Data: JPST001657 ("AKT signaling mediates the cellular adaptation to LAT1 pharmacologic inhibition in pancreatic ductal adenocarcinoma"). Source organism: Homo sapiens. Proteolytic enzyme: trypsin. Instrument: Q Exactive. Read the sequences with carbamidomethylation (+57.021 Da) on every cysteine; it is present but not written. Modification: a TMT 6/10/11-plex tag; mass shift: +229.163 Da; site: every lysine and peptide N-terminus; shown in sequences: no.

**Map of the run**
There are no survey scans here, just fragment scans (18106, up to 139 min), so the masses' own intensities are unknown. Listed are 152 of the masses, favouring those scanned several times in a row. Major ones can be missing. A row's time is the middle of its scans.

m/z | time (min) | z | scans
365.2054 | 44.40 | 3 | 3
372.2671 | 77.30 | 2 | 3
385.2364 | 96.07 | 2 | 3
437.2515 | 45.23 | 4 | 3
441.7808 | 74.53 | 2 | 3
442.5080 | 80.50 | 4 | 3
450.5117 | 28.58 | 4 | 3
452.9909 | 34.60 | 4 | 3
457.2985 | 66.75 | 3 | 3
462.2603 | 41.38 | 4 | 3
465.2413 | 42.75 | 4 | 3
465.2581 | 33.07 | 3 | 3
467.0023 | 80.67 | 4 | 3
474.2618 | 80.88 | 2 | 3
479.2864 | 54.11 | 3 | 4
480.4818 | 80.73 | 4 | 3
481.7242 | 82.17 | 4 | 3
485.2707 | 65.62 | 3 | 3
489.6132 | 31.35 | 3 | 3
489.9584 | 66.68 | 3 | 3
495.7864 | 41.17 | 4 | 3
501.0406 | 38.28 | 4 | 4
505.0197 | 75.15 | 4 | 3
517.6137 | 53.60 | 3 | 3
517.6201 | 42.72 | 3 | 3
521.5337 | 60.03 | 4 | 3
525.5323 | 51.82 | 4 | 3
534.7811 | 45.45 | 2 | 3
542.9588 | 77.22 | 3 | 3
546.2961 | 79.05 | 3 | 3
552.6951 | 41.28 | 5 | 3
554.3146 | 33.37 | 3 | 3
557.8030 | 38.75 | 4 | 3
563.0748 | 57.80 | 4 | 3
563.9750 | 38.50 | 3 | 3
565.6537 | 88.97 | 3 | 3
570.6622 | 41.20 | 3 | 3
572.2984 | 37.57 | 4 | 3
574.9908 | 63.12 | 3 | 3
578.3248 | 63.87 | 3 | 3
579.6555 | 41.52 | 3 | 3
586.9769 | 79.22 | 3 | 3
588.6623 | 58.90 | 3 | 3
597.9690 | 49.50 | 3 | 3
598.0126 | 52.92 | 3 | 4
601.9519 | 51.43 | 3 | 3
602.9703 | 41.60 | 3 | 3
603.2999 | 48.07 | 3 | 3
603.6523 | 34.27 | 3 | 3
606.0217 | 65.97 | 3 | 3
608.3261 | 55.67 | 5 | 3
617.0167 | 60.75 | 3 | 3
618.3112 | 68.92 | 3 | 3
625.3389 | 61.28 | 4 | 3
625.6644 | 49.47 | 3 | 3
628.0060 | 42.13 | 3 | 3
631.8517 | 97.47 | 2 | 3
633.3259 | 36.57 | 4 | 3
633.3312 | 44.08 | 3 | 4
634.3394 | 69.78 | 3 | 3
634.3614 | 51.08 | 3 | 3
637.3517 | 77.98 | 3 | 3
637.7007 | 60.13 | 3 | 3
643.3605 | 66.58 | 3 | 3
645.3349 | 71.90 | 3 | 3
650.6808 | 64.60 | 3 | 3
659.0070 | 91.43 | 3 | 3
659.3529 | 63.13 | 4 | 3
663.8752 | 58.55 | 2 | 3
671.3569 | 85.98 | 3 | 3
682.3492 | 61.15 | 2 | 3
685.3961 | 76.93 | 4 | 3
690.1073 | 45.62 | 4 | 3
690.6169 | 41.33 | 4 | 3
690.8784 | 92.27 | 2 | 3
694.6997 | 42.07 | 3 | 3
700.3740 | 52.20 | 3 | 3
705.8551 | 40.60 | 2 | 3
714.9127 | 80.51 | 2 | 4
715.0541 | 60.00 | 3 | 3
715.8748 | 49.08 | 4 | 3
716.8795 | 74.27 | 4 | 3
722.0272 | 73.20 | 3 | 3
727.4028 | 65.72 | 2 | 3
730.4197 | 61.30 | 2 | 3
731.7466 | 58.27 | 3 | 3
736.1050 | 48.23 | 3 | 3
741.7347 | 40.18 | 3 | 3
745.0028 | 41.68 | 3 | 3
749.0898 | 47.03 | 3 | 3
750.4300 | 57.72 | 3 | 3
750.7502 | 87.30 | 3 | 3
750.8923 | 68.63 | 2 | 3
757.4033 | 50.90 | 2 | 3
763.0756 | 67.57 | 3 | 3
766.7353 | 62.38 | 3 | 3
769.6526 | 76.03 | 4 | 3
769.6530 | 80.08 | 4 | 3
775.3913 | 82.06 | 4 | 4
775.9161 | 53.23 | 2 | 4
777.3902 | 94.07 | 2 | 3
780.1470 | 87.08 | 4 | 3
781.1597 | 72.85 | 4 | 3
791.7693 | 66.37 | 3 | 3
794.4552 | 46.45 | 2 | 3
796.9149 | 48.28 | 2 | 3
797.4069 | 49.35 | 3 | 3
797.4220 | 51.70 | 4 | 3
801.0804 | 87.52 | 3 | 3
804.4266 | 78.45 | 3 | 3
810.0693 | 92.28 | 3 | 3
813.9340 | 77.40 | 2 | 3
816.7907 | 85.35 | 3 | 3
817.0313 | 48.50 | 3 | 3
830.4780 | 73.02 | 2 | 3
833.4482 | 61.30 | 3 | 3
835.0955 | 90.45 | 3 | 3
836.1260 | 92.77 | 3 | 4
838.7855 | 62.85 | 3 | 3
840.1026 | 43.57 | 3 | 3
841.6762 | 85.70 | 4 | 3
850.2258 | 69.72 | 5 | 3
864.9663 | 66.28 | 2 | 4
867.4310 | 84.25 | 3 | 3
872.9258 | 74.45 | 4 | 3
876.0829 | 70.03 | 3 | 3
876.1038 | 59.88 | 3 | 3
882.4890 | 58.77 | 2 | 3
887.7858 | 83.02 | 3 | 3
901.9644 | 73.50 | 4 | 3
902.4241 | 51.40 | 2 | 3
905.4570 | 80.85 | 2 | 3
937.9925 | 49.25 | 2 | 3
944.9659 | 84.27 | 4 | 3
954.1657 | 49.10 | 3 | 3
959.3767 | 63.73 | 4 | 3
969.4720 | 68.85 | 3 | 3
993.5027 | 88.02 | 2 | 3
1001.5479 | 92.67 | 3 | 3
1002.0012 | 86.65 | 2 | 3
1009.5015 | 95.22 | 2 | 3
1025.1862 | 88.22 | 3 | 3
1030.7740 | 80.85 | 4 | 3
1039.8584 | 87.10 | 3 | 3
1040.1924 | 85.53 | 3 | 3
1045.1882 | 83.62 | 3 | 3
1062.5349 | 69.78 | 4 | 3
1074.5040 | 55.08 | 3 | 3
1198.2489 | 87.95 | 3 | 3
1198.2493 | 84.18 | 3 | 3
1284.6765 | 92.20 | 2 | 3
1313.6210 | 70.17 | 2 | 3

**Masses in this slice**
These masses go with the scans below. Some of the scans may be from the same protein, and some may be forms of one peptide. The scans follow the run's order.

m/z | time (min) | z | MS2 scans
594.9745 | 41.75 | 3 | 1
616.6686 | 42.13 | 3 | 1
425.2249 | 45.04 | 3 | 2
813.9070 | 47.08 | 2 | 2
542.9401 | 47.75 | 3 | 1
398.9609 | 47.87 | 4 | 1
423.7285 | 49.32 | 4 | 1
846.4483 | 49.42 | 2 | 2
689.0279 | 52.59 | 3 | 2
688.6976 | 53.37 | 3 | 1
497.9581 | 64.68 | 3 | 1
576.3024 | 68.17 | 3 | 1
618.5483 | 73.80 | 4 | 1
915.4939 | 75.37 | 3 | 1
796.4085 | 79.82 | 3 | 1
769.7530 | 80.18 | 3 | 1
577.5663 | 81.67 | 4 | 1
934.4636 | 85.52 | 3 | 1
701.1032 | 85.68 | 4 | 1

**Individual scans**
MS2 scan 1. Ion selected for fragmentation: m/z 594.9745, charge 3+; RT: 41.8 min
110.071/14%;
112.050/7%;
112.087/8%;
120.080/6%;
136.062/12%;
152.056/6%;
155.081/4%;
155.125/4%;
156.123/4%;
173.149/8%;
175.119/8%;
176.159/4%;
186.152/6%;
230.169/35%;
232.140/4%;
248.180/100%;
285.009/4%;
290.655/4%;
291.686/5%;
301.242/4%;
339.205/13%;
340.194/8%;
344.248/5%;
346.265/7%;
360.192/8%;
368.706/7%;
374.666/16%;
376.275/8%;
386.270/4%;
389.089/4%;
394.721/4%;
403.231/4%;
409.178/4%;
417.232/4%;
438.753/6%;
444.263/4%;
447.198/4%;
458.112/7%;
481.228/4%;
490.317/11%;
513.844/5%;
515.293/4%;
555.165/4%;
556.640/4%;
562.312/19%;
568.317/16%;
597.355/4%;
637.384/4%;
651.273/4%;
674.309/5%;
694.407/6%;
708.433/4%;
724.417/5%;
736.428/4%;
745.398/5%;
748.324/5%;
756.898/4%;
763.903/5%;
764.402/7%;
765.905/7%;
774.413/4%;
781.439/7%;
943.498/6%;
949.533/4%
Sequence: RSHS[Phospho]GPAGSFNK
Posterior probability: 0.65
Other candidates: RS[Phospho]HSGPAGSFNK - 0.30
Ion assignments, taking the likeliest candidate: 110.07: immonium H; 112.09: immonium R-NH3; 120.08: immonium F; 230.17: whole tag; 340.19: b4-H3PO4++; 368.71: b5-H3PO4++; 376.28: y1; 386.27: b1; 409.18: b5-NH3++; 417.23: b6-H3PO4++; 490.32: y2; 562.31: p-H3PO4+++; 637.38: y3; 724.42: y4; 781.44: y5; 949.53: y7

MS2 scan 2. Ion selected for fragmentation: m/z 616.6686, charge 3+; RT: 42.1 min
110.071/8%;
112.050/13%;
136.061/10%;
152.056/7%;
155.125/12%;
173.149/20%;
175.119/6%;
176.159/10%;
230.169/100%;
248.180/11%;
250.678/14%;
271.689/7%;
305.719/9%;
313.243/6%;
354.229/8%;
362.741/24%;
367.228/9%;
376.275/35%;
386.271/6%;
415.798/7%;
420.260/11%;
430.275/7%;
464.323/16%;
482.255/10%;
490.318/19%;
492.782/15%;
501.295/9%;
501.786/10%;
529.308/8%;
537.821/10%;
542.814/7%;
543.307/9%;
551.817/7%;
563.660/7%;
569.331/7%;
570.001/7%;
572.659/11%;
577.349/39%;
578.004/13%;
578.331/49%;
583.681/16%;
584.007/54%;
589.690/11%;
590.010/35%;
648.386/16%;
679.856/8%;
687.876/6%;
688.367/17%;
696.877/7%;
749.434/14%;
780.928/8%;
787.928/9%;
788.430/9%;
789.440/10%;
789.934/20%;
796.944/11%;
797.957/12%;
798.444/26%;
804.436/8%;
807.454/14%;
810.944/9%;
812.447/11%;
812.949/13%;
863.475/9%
Sequence: RRLS[Phospho]YNTASNK
Posterior probability: 0.99
Other candidates: none close
Ion assignments: 230.17: whole tag; 271.69: b2++; 362.74: b4-H3PO4++; 376.28: y1; 386.27: b1; 490.32: y2; 501.30: b6-H3PO4++; 551.82: b7-H3PO4++; 577.35: y3; 584.01: p-H3PO4+++; 648.39: y4; 687.88: b10-H3PO4++; 749.43: y5; 804.44: b4-H2O; 863.48: y6

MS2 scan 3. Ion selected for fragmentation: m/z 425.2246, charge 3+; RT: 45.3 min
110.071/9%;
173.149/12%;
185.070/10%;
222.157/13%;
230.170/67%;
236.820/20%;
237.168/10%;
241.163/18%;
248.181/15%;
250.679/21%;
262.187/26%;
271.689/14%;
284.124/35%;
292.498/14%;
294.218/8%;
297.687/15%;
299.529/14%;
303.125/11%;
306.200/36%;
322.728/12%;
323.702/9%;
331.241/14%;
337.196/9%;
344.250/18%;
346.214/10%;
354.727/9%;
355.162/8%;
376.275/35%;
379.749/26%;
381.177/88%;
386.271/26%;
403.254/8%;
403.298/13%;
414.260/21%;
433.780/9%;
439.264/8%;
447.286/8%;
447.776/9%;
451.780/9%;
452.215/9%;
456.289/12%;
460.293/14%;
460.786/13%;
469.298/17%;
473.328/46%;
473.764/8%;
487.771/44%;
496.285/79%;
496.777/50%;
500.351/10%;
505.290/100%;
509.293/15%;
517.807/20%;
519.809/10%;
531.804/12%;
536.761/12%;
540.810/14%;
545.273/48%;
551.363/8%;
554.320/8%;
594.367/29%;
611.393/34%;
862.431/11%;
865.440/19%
Sequence: SPY[Phospho]SGPK
Posterior probability: 0.50
Other candidates: SPYS[Phospho]GPK - 0.35; S[Phospho]PYSGPK - 0.05
Ion assignments, taking the likeliest candidate: 230.17: whole tag; 237.17: y2++; 376.28: y1; 414.26: b2; 473.33: y2

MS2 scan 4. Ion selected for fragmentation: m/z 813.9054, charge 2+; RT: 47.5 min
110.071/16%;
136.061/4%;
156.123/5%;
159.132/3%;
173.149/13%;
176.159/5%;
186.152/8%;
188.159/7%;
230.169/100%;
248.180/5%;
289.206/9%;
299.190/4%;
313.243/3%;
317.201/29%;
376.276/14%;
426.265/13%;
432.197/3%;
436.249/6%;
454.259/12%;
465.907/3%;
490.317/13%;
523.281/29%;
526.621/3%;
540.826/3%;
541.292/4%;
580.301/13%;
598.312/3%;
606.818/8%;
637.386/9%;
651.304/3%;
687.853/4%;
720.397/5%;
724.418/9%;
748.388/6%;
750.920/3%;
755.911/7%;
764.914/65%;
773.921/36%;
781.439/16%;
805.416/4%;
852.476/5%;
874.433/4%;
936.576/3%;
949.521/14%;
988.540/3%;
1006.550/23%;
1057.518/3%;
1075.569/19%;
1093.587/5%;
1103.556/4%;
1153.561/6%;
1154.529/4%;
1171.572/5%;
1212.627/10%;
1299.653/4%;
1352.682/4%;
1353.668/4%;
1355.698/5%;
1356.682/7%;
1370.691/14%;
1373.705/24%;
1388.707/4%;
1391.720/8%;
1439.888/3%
Sequence: SHS[Phospho]GPAGSFNK
Posterior probability: 0.99
Other candidates: none close
Ion assignments: 110.07: immonium H; 230.17: whole tag; 289.21: a1; 317.20: b1; 376.28: y1; 426.27: a2; 436.25: b2-H2O; 454.26: b2; 490.32: y2; 523.28: b3-H3PO4; 580.30: b4-H3PO4; 606.82: y10-H3PO4++; 637.39: y3; 724.42: y4; 748.39: b6-H3PO4; 764.91: p-H3PO4++; 781.44: y5; 805.42: b7-H3PO4; 852.48: y6; 949.52: y7; 988.54: y8-H2O; 1006.55: y8; 1075.57: y9-H3PO4; 1153.56: b10-H3PO4; 1212.63: y10-H3PO4

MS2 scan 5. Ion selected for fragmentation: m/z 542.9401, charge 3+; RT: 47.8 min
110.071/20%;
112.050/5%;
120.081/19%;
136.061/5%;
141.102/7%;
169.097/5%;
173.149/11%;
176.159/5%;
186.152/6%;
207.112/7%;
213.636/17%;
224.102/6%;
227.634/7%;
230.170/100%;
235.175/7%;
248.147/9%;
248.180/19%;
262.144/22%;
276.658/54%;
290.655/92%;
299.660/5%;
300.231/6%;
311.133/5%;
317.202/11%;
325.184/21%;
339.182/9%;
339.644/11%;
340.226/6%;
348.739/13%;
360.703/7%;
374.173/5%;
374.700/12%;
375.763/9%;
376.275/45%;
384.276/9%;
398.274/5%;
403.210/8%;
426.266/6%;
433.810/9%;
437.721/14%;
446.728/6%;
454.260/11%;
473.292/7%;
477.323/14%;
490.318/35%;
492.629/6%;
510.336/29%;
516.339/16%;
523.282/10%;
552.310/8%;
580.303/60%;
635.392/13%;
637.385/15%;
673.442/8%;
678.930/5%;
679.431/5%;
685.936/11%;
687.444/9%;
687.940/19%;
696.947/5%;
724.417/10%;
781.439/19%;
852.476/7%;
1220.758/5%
The same neutral mass as scan 4, at another charge and at about the same time. The peaks in common include that scan's b1, b2, y1, y2, y3, y4, y5 and y6.
Sequence: SHS[Phospho]GPAGSFNK
Posterior probability: 0.99
Other candidates: none close
Ion assignments: 110.07: immonium H; 120.08: immonium F; 141.10: internal-PA-CO; 169.10: internal-PA; 227.63: b2++; 230.17: whole tag; 262.14: b3-H3PO4++; 290.66: b4-H3PO4++; 311.13: b3++; 317.20: b1; 339.18: b5-H3PO4++; 339.64: b4++; 374.70: b6-H3PO4++; 376.28: y1; 403.21: b7-H3PO4++; 426.27: a2; 446.73: b8-H3PO4++; 454.26: b2; 473.29: y2-NH3; 490.32: y2; 523.28: b3-H3PO4; 580.30: b4-H3PO4; 637.39: y3; 724.42: y4; 781.44: y5; 852.48: y6

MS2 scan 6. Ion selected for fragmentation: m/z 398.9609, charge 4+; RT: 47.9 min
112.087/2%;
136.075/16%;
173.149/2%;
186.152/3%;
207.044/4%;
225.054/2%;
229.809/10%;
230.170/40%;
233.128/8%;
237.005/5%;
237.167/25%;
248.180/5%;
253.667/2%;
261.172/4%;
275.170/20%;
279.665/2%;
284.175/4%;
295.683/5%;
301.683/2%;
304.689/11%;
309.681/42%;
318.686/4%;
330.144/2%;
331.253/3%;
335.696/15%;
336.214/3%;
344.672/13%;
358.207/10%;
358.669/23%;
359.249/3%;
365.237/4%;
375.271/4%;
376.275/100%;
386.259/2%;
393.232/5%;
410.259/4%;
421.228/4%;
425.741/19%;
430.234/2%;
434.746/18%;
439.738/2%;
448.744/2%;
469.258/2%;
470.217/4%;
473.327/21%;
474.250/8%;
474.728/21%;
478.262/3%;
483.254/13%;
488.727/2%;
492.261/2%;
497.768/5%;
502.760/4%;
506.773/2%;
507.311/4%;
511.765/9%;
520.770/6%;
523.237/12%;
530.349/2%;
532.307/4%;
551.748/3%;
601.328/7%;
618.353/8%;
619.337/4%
Sequence: YRS[Phospho]PYSGPK
Posterior probability: 0.99
Other candidates: none close
Ion assignments: 112.09: immonium R-NH3; 136.08: immonium Y; 230.17: whole tag; 237.17: y2++; 275.17: b2++; 309.68: b3-H3PO4++; 358.21: b4-H3PO4++; 358.67: b3++; 359.25: y1-NH3; 365.24: a1; 376.28: y1; 393.23: b1; 439.74: b5-H3PO4++; 473.33: y2; 483.25: b6-H3PO4++; 488.73: b5++; 511.77: b7-H3PO4++; 523.24: b6-H2O++; 530.35: y3; 532.31: b2-NH3; 551.75: b7-H2O++; 618.35: b3-H3PO4

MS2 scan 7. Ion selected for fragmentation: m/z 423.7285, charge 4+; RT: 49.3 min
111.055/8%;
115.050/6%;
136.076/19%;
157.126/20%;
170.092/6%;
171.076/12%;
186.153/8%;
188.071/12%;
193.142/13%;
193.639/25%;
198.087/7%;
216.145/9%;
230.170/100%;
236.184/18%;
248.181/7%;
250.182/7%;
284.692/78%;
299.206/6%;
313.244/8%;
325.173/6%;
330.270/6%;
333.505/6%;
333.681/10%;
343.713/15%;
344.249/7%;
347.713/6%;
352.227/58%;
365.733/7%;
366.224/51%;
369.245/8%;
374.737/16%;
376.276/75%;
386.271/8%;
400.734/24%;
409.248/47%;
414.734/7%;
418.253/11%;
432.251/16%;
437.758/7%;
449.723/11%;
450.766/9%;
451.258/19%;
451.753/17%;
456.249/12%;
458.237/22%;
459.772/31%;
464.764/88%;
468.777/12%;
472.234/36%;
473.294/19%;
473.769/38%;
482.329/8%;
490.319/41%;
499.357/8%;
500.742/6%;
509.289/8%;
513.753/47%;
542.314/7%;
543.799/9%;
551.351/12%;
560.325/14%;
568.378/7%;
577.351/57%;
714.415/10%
Relative to scan 2, the neutral mass is about 156.10 Da lighter. Shared peaks include that scan's b1, y1, y2 and y3. Moved by the same mass, divided by the ion's charge: that scan's b2++ to 193.64 (b1++ here).
Sequence: RLS[Phospho]YNTASNK
Posterior probability: 0.99
Other candidates: none close
Ion assignments: 136.08: immonium Y; 193.64: b1++; 230.17: whole tag; 250.18: b2++; 284.69: b3-H3PO4++; 333.68: b3++; 366.22: b4-H3PO4++; 376.28: y1; 386.27: b1; 472.23: b5++; 473.29: y2-NH3; 473.77: b6-H3PO4++; 482.33: b2-NH3; 490.32: y2; 499.36: b2; 509.29: b7-H3PO4++; 513.75: b6-H2O++; 560.33: y3-NH3; 568.38: b3-H3PO4; 577.35: y3

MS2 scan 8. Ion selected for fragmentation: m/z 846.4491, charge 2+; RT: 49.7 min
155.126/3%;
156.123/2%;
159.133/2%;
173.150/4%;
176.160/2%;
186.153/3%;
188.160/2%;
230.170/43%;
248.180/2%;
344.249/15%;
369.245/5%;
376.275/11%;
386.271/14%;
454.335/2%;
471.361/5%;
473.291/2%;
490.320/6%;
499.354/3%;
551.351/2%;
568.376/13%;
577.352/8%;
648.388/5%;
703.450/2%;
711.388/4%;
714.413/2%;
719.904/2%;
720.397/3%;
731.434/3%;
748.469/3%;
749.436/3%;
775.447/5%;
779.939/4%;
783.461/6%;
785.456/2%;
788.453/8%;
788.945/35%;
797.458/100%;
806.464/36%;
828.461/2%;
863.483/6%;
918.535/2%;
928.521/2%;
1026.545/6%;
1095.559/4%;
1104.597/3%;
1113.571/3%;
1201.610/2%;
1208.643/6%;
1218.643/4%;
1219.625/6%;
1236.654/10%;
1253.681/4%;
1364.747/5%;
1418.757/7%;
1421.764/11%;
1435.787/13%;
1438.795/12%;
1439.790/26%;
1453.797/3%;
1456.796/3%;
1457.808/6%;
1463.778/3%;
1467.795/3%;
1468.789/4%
Same neutral mass as scan 7, in a different charge state and at about the same time. Recurring here: scan 7's b1, b2, y1, y2 and y3.
Sequence: RLS[Phospho]YNTASNK
Posterior probability: 0.99
Other candidates: none close
Ion assignments: 230.17: whole tag; 376.28: y1; 386.27: b1; 471.36: a2; 473.29: y2-NH3; 490.32: y2; 499.35: b2; 568.38: b3-H3PO4; 577.35: y3; 648.39: y4; 731.43: b4-H3PO4; 749.44: y5; 797.46: p-H3PO4++; 863.48: y6; 1026.55: y7; 1095.56: y8-H3PO4; 1104.60: b8-H3PO4; 1208.64: y9-H3PO4; 1218.64: b9-H3PO4

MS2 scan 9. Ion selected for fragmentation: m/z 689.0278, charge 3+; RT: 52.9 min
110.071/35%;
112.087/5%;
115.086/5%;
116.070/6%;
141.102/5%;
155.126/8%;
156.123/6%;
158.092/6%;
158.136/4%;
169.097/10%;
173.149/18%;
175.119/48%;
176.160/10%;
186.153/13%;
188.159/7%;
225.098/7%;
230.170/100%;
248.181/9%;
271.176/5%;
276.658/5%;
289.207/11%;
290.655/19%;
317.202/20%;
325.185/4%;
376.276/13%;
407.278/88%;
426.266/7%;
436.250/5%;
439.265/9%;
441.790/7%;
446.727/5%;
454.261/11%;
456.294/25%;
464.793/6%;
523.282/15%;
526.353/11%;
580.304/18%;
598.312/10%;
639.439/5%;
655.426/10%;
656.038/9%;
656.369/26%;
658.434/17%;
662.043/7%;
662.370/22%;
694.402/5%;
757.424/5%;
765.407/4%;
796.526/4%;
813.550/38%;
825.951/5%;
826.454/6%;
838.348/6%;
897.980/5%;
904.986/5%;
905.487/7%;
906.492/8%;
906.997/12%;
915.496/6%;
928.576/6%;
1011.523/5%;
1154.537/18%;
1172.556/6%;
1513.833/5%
Against scan 5, the neutral mass is about 438.26 Da heavier. The peaks in common include scan 5's b1 and b2. Shifted by that mass: that scan's y2 to 928.58 (y6 here).
Sequence: SHSGPAGS[Phospho]FN[Deamidated]KPAIR
Posterior probability: 0.90
Other candidates: none close
Ion assignments: 110.07: immonium H; 112.09: immonium R-NH3; 141.10: internal-PA-CO; 158.09: y1-NH3; 169.10: internal-PA; 175.12: y1; 225.10: internal-HS; 230.17: whole tag; 271.18: y2-NH3; 289.21: a1; 290.66: b4-H2O++; 317.20: b1; 407.28: y5++; 426.27: a2; 436.25: b2-H2O; 439.27: y4-NH3; 446.73: b8-H3PO4++; 454.26: b2; 456.29: y4; 464.79: y6++; 523.28: b3-H2O; 526.35: internal-KPA; 580.30: b4-H2O; 598.31: b4; 639.44: internal-KPAI; 656.37: p-H3PO4+++; 757.42: y13-H3PO4++; 796.53: y5-NH3; 813.55: y5; 825.95: y14-H3PO4++; 826.45: y14-H3PO4++ isotope; 928.58: y6; 1154.54: b10-H3PO4; 1513.83: y13-H3PO4

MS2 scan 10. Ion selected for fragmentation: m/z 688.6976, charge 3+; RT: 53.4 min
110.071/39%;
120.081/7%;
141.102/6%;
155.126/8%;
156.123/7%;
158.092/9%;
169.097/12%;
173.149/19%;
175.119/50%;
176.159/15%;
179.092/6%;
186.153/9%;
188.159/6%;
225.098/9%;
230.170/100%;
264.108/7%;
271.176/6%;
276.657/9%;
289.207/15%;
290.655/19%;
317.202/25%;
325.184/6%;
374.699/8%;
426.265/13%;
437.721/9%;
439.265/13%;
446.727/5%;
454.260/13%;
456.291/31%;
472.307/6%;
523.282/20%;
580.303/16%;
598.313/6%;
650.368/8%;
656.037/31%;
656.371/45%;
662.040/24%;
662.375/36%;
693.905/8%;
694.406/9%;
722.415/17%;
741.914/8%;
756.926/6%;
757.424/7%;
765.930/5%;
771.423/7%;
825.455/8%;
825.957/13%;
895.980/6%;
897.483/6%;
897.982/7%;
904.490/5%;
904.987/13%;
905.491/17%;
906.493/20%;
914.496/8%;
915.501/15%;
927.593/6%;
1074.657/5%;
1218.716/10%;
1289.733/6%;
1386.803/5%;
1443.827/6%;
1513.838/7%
Relative to scan 9, the neutral mass is about 0.99 Da lighter. Shared peaks include scan 9's b1, b2, y1 and y4. Shifted by that mass: that scan's y6 to 927.59.
Sequence: SHS[Phospho]GPAGSFNKPAIR
Posterior probability: 0.99
Other candidates: none close
Ion assignments: 110.07: immonium H; 120.08: immonium F; 141.10: internal-PA-CO; 158.09: y1-NH3; 169.10: internal-PA; 175.12: y1; 230.17: whole tag; 271.18: y2-NH3; 289.21: a1; 290.66: b4-H3PO4++; 317.20: b1; 374.70: b6-H3PO4++; 426.27: a2; 439.27: y4-NH3; 446.73: b8-H3PO4++; 454.26: b2; 456.29: y4; 472.31: internal-NK; 523.28: b3-H3PO4; 580.30: b4-H3PO4; 656.04: p-H3PO4+++; 656.37: p-H3PO4+++ isotope; 693.91: y11++; 694.41: y11++ isotope; 722.42: y12++; 756.93: y13-H3PO4++; 757.42: y13-H3PO4++ isotope; 825.46: y14-H3PO4++; 825.96: y14-H3PO4++ isotope; 927.59: y6; 1074.66: y7; 1218.72: y9; 1386.80: y11; 1443.83: y12

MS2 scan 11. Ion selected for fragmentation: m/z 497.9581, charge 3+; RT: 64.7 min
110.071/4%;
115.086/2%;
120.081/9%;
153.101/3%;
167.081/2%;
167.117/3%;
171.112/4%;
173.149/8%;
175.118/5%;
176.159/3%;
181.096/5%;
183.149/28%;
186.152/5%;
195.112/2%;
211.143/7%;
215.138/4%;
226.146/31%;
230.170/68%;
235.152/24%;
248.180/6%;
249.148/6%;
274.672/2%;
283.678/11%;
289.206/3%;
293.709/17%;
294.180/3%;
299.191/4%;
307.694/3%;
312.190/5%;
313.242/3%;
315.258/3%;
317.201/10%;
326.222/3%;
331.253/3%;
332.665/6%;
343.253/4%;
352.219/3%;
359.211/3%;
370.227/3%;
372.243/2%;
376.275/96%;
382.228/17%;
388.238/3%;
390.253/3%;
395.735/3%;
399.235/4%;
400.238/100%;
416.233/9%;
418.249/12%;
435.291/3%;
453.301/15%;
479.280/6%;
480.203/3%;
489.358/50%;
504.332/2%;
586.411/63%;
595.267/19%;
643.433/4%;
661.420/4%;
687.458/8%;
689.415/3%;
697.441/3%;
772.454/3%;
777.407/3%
Sequence: ST[Phospho]PPLTPIK
Posterior probability: 0.95
Other candidates: none close
Ion assignments: 167.12: internal-PP-CO; 183.15: internal-PL-CO; 195.11: internal-PP; 211.14: internal-PL; 215.14: internal-LT; 230.17: whole tag; 289.21: a1; 293.71: y3++; 294.18: internal-PLT-H2O; 312.19: internal-PLT; 317.20: b1; 376.28: y1; 400.24: b2-H3PO4; 480.20: b2-H2O; 489.36: y2; 586.41: y3; 595.27: b3; 687.46: y4

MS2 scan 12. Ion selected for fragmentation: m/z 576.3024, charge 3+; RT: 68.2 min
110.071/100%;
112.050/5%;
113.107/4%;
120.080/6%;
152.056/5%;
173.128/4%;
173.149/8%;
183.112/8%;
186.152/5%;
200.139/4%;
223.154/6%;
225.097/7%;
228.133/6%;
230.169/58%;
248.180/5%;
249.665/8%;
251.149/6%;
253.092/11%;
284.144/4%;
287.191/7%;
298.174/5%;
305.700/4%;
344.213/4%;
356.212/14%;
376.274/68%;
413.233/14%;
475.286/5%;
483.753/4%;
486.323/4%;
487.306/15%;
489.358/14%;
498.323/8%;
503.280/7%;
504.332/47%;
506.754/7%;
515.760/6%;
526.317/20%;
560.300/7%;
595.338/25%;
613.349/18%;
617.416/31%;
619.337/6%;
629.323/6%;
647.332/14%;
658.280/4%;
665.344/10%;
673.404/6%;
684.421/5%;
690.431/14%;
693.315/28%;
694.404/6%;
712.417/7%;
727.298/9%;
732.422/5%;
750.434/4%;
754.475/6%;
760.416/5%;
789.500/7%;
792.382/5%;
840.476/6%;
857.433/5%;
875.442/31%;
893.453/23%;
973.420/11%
Sequence: GS[Phospho]FGSIDHLQK
Posterior probability: 0.99
Other candidates: none close
Ion assignments: 110.07: immonium H; 120.08: immonium F; 223.15: internal-HL-CO; 225.10: internal-DH-CO; 230.17: whole tag; 251.15: internal-HL; 253.09: internal-DH; 287.19: b1; 356.21: b2-H3PO4; 376.27: y1; 486.32: y2-H2O; 487.31: y2-NH3; 503.28: b3-H3PO4; 504.33: y2; 506.75: b8-H3PO4++; 560.30: b4-H3PO4; 617.42: y3; 647.33: b5-H3PO4; 658.28: b4; 727.30: b5-H2O; 754.48: y4; 760.42: b6-H3PO4; 875.44: b7-H3PO4; 973.42: b7

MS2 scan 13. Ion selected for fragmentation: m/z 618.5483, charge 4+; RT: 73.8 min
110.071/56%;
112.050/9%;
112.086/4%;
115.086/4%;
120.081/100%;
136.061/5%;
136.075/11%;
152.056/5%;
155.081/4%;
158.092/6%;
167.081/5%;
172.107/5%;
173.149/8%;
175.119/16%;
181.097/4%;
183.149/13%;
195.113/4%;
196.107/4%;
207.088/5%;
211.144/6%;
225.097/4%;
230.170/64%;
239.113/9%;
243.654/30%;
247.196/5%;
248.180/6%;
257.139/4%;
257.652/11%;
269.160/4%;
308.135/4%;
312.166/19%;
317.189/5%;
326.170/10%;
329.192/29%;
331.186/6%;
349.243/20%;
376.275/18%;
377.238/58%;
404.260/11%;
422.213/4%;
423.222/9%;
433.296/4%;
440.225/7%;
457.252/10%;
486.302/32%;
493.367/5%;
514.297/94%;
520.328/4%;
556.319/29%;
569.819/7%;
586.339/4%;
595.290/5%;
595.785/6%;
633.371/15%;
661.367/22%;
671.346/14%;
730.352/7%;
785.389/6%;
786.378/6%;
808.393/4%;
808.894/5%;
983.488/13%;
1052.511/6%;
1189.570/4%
Sequence: FHFPPLDTHS[Phospho]PTNDVQPGR
Posterior probability: 0.98
Other candidates: none close
Ion assignments: 110.07: immonium H; 112.09: immonium R-NH3; 120.08: immonium F; 155.08: internal-PG; 158.09: y1-NH3; 175.12: y1; 183.15: internal-PL-CO; 195.11: internal-PP; 211.14: internal-PL; 230.17: whole tag; 239.11: internal-TH; 257.65: b2++; 312.17: y3-NH3; 326.17: internal-PLD; 329.19: y3; 331.19: b3++; 349.24: a1; 377.24: b1; 423.22: internal-PPLD; 440.23: y4-NH3; 457.25: y4; 486.30: a2; 514.30: b2; 556.32: y5; 595.29: y11-H3PO4++; 633.37: a3; 661.37: b3; 671.35: y6; 785.39: y7; 808.39: y15-H3PO4++; 808.89: y15-H3PO4++ isotope; 983.49: y9; 1052.51: y10-H3PO4; 1189.57: y11-H3PO4

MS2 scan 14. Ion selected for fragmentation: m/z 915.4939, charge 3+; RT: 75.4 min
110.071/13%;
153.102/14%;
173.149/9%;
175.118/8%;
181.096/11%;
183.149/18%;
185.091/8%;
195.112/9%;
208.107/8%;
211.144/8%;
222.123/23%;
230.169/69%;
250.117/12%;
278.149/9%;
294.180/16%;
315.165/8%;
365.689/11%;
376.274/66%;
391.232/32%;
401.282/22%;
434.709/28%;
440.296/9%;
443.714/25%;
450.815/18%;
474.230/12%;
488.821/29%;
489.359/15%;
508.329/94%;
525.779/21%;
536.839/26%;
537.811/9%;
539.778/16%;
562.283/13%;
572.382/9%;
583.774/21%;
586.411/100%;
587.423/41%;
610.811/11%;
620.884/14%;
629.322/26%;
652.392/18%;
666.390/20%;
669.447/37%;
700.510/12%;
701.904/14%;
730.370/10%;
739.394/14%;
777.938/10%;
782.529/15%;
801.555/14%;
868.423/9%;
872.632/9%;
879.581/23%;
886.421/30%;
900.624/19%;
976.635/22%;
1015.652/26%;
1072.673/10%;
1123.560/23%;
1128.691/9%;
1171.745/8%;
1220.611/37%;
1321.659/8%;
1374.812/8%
Relative to scan 11, the neutral mass is about 1252.61 Da heavier. Shared peaks include that scan's y1, y2 and y3.
Sequence: KLTVN[Deamidated]GVCAS[Phospho]TPPLT[Phospho]PIK
Posterior probability: 0.90
Other candidates: none close
Ion assignments: 183.15: internal-PL-CO; 195.11: internal-PP; 211.14: internal-PL; 230.17: whole tag; 376.27: y1; 401.28: b3++; 440.30: y6-H3PO4++; 450.82: b4++; 488.82: y7-H3PO4++; 489.36: y2; 508.33: b5++; 536.84: b6++; 537.81: y7++; 586.41: y3; 587.42: b1; 666.39: b8++; 669.45: y4-H3PO4; 700.51: b2; 701.90: b9++; 782.53: y5-H3PO4; 801.56: b3; 872.63: a4; 879.58: y6-H3PO4; 900.62: b4; 976.64: y7-H3PO4; 1015.65: b5; 1072.67: b6; 1171.75: b7

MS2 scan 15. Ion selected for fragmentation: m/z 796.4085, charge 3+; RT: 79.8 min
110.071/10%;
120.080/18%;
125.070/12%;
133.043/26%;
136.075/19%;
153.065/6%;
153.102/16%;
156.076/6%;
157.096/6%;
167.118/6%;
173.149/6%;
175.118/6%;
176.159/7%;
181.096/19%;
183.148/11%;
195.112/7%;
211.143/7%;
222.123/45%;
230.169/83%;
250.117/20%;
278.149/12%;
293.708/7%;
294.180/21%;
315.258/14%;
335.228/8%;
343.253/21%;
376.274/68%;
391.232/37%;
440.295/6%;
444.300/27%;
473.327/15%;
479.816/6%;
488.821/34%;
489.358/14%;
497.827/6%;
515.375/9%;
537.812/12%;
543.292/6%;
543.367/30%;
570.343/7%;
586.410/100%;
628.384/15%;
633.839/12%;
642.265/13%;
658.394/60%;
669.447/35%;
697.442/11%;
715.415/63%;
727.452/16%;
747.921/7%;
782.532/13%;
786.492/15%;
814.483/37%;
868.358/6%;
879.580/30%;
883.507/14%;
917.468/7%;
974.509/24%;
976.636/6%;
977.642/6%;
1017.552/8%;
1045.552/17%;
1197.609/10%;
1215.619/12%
Relative to scan 14, this peptide measures about 357.26 Da lighter. The peaks in common include that scan's y1, y2, y3 and y7++. Shifted by that mass: scan 14's b2 to 343.25 (b1 here), b3 to 444.30 (b2 here), b4 to 543.37 (b3 here), b5 to 658.39 (b4 here), b6 to 715.42 (b5 here).
Sequence: LTVN[Deamidated]GVCAS[Phospho]TPPLT[Phospho]PIK
Posterior probability: 0.90
Other candidates: none close
Ion assignments: 133.04: immonium C(cam); 157.10: internal-GV; 167.12: internal-PP-CO; 183.15: internal-PL-CO; 195.11: internal-PP; 211.14: internal-PL; 230.17: whole tag; 293.71: y3++; 315.26: a1; 335.23: y4-H3PO4++; 343.25: b1; 376.27: y1; 440.30: y6-H3PO4++; 444.30: b2; 488.82: y7-H3PO4++; 489.36: y2; 515.38: a3; 537.81: y7++; 543.37: b3; 586.41: y3; 658.39: b4; 669.45: y4-H3PO4; 715.42: b5; 782.53: y5-H3PO4; 786.49: a6; 814.48: b6; 879.58: y6-H3PO4; 974.51: b7; 976.64: y7-H3PO4; 977.64: y7-H3PO4 isotope; 1017.55: a8; 1045.55: b8; 1215.62: b10-H3PO4

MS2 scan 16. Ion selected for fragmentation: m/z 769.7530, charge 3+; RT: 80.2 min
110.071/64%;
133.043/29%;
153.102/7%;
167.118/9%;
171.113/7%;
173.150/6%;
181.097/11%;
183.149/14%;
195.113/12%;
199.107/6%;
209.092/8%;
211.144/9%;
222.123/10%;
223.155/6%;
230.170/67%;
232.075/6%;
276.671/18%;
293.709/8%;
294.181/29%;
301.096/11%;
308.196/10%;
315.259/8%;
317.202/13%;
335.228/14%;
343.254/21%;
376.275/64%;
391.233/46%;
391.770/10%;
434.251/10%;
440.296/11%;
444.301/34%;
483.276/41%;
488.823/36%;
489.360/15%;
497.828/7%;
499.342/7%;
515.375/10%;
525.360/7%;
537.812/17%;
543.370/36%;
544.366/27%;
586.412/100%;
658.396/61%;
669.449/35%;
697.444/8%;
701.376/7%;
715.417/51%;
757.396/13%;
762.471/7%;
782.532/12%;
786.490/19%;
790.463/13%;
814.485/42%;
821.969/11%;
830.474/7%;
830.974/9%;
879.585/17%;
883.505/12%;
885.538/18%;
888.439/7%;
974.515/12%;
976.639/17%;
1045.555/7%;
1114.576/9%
Against scan 15, this peptide measures about 79.97 Da lighter. The peaks in common include scan 15's b5, b6, b7, b8, y1, y2, y3 and y3++. Shifted by that mass, divided by the ion's charge: that scan's y7++ to 497.83.
Sequence: LTVN[Deamidated]GVCAS[Phospho]TPPLTPIK
Posterior probability: 0.70
Other candidates: none close
Ion assignments: 133.04: immonium C(cam); 167.12: internal-PP-CO; 171.11: internal-TP-CO; 181.10: internal-TP-H2O; 183.15: internal-PL-CO; 195.11: internal-PP; 199.11: internal-TP; 211.14: internal-PL; 230.17: whole tag; 232.08: internal-CA; 293.71: y3++; 308.20: internal-PPL; 315.26: a1; 335.23: y4-H2O++; 343.25: b1; 376.28: y1; 391.77: y5-H2O++; 440.30: y6-H2O++; 444.30: b2; 488.82: y7-H2O++; 489.36: y2; 497.83: y7++; 515.38: a3; 525.36: b3-H2O; 543.37: b3; 586.41: y3; 658.40: b4; 669.45: y4-H2O; 715.42: b5; 782.53: y5-H2O; 786.49: a6; 814.49: b6; 879.59: y6-H2O; 974.52: b7; 976.64: y7-H2O; 1045.56: b8; 1114.58: b9-H3PO4

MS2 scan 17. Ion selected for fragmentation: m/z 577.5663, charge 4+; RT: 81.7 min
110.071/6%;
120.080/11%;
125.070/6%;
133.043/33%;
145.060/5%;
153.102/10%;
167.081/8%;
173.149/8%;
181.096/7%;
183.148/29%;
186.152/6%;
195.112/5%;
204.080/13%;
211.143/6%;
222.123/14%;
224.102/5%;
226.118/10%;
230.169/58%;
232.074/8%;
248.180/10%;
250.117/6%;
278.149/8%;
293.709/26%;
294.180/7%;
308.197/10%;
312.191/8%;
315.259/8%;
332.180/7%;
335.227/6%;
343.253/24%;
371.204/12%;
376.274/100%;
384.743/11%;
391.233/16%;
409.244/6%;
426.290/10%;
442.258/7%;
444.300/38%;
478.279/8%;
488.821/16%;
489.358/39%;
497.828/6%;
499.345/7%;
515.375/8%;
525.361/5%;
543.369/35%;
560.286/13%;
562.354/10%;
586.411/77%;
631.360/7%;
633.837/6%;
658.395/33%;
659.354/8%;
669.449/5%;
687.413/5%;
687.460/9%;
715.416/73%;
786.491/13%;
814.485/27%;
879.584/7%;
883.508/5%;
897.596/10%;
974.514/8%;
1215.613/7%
Against scan 15, this peptide measures about 79.97 Da lighter. Recurring here: that scan's b4, b5, b6, b7, y1, y2, y3 and y3++. Shifted by that mass, divided by the ion's charge: scan 15's y7++ to 497.83.
Sequence: LTVN[Deamidated]GVCAS[Phospho]TPPLTPIK
Posterior probability: 0.90
Other candidates: none close
Ion assignments: 133.04: immonium C(cam); 183.15: internal-PL-CO; 195.11: internal-PP; 204.08: internal-CA-CO; 211.14: internal-PL; 230.17: whole tag; 232.07: internal-CA; 293.71: y3++; 294.18: internal-PLT-H2O; 308.20: internal-PPL; 312.19: internal-PLT; 315.26: a1; 335.23: y4-H2O++; 343.25: b1; 376.27: y1; 409.24: internal-TPPL; 426.29: b2-H2O; 444.30: b2; 488.82: y7-H2O++; 489.36: y2; 497.83: y7++; 515.38: a3; 525.36: b3-H2O; 543.37: b3; 586.41: y3; 658.40: b4; 669.45: y4-H2O; 687.46: y4; 715.42: b5; 786.49: a6; 814.49: b6; 879.58: y6-H2O; 897.60: y6; 974.51: b7; 1215.61: b10-H3PO4

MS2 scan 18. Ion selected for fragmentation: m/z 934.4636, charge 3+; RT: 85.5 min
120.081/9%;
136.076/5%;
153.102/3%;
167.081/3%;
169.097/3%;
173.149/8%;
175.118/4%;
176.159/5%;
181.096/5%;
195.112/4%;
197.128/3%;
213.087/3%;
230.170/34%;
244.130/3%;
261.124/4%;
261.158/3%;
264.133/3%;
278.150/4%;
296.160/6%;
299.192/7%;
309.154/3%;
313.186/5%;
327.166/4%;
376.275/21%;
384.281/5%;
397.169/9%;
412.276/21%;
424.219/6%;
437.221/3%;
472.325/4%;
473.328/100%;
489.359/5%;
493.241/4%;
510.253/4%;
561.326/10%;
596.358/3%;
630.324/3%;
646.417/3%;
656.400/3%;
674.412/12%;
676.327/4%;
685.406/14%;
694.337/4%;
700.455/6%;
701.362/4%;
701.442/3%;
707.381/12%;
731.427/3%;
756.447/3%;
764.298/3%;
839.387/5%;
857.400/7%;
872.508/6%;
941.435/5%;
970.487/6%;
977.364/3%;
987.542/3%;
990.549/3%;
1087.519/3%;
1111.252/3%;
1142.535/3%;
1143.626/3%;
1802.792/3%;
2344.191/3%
Sequence: S[Phospho]LPSYLN[Deamidated]GVM[Oxidation]PPTQSFAPDPK
Posterior probability: 0.90
Other candidates: none close
Ion assignments: 120.08: immonium F; 136.08: immonium Y; 169.10: internal-AP; 195.11: internal-PP; 213.09: internal-PD; 230.17: whole tag; 278.15: internal-PPT-H2O; 296.16: internal-PPT; 309.15: internal-PTQ-H2O; 327.17: internal-PTQ; 376.28: y1; 397.17: b1; 412.28: b2-H3PO4; 424.22: internal-PPTQ; 473.33: y2; 510.25: b2; 596.36: b4-H3PO4; 676.33: b4-H2O; 685.41: y4; 694.34: b4; 707.38: y11++; 756.45: y5; 839.39: b5-H2O; 857.40: b5; 872.51: b6-H3PO4; 970.49: b6; 987.54: b7-H3PO4; 990.55: y7; 1142.54: b8; 1143.63: b9-H3PO4

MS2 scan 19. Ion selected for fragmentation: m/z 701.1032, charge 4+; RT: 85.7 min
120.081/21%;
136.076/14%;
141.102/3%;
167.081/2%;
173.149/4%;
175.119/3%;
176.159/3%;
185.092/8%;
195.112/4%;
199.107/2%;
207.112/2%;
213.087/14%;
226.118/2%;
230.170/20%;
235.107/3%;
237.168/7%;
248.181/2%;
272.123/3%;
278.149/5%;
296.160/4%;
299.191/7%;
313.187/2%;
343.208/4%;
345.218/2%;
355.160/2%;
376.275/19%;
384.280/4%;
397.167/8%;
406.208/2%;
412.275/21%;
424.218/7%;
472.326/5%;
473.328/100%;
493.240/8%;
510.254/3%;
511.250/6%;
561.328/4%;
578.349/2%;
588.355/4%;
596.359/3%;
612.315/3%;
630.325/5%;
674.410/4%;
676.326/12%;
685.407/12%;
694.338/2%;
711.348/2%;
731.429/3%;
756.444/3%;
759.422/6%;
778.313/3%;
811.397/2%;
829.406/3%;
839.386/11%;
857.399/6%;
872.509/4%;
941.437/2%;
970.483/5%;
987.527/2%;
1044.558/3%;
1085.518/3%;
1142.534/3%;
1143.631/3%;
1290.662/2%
The same neutral mass as scan 18, at another charge and at about the same time. Shared peaks include that scan's b4, b5, b6, b8, y1, y2, y4 and y5.
Sequence: S[Phospho]LPSYLN[Deamidated]GVM[Oxidation]PPTQSFAPDPK
Posterior probability: 0.90
Other candidates: none close
Ion assignments: 120.08: immonium F; 136.08: immonium Y; 167.08: internal-PS-H2O; 185.09: internal-PS; 195.11: internal-PP; 199.11: internal-PT; 207.11: internal-SF-CO; 213.09: internal-PD; 230.17: whole tag; 235.11: internal-SF; 237.17: y2++; 272.12: internal-N[Deamidated]GV; 278.15: internal-PPT-H2O; 296.16: internal-PPT; 343.21: y4++; 376.28: y1; 397.17: b1; 412.28: b2-H3PO4; 424.22: internal-PPTQ; 473.33: y2; 510.25: b2; 511.25: internal-PPTQS; 588.36: y3; 596.36: b4-H3PO4; 676.33: b4-H2O; 685.41: y4; 694.34: b4; 756.44: y5; 759.42: b5-H3PO4; 829.41: a5; 839.39: b5-H2O; 857.40: b5; 872.51: b6-H3PO4; 970.48: b6; 987.53: b7-H3PO4; 1044.56: b8-H3PO4; 1085.52: b7; 1142.53: b8; 1143.63: b9-H3PO4; 1290.66: b10-H3PO4

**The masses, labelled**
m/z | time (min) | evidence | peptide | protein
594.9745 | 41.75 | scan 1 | RSHS[Phospho]GPAGSFNK (site uncertain) | ERRFI1
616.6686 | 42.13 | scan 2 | RRLS[Phospho]YNTASNK | RPL34
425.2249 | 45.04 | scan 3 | SPY[Phospho]SGPK (site uncertain) | RBM39
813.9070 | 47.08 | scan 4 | SHS[Phospho]GPAGSFNK | ERRFI1
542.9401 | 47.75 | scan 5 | SHS[Phospho]GPAGSFNK | ERRFI1
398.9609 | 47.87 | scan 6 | YRS[Phospho]PYSGPK | RBM39
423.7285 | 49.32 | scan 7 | RLS[Phospho]YNTASNK | RPL34
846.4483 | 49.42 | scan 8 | RLS[Phospho]YNTASNK | RPL34
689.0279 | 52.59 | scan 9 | SHSGPAGS[Phospho]FN[Deamidated]KPAIR | ERRFI1
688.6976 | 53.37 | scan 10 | SHS[Phospho]GPAGSFNKPAIR | ERRFI1
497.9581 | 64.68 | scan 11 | ST[Phospho]PPLTPIK | ERRFI1
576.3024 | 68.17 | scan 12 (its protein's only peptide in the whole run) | GS[Phospho]FGSIDHLQK | KIF27 (rests on one peptide)
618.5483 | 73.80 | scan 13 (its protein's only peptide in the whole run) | FHFPPLDTHS[Phospho]PTNDVQPGR | ETV3 (rests on one peptide)
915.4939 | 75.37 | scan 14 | KLTVN[Deamidated]GVCAS[Phospho]TPPLT[Phospho]PIK | ERRFI1
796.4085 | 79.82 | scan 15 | LTVN[Deamidated]GVCAS[Phospho]TPPLT[Phospho]PIK | ERRFI1
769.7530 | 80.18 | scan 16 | LTVN[Deamidated]GVCAS[Phospho]TPPLTPIK (uncertain) | ERRFI1, if the peptide is right
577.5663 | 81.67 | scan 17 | LTVN[Deamidated]GVCAS[Phospho]TPPLTPIK | ERRFI1
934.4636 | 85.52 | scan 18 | S[Phospho]LPSYLN[Deamidated]GVM[Oxidation]PPTQSFAPDPK | ERRFI1
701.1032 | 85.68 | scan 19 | S[Phospho]LPSYLN[Deamidated]GVM[Oxidation]PPTQSFAPDPK | ERRFI1

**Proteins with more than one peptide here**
- Scans 1, 4, 5, 9, 10, 11, 14, 15, 17, 18 and 19: 7 peptides of ERBB receptor feedback inhibitor 1 (ERRFI1, Q9UJM3). These scans cover residues 117-134, 248-263 and 337-357 of its 462 residues. Scan 16 may belong here too.
- Scans 2, 7 and 8: 2 peptides of Large ribosomal subunit protein eL34 (RPL34, P49207). These scans cover residues 9-19 of its 117 residues.
- Scans 3 and 6: 2 peptides of RNA-binding protein 39 (RBM39, Q14498). These scans cover residues 95-103 of its 530 residues.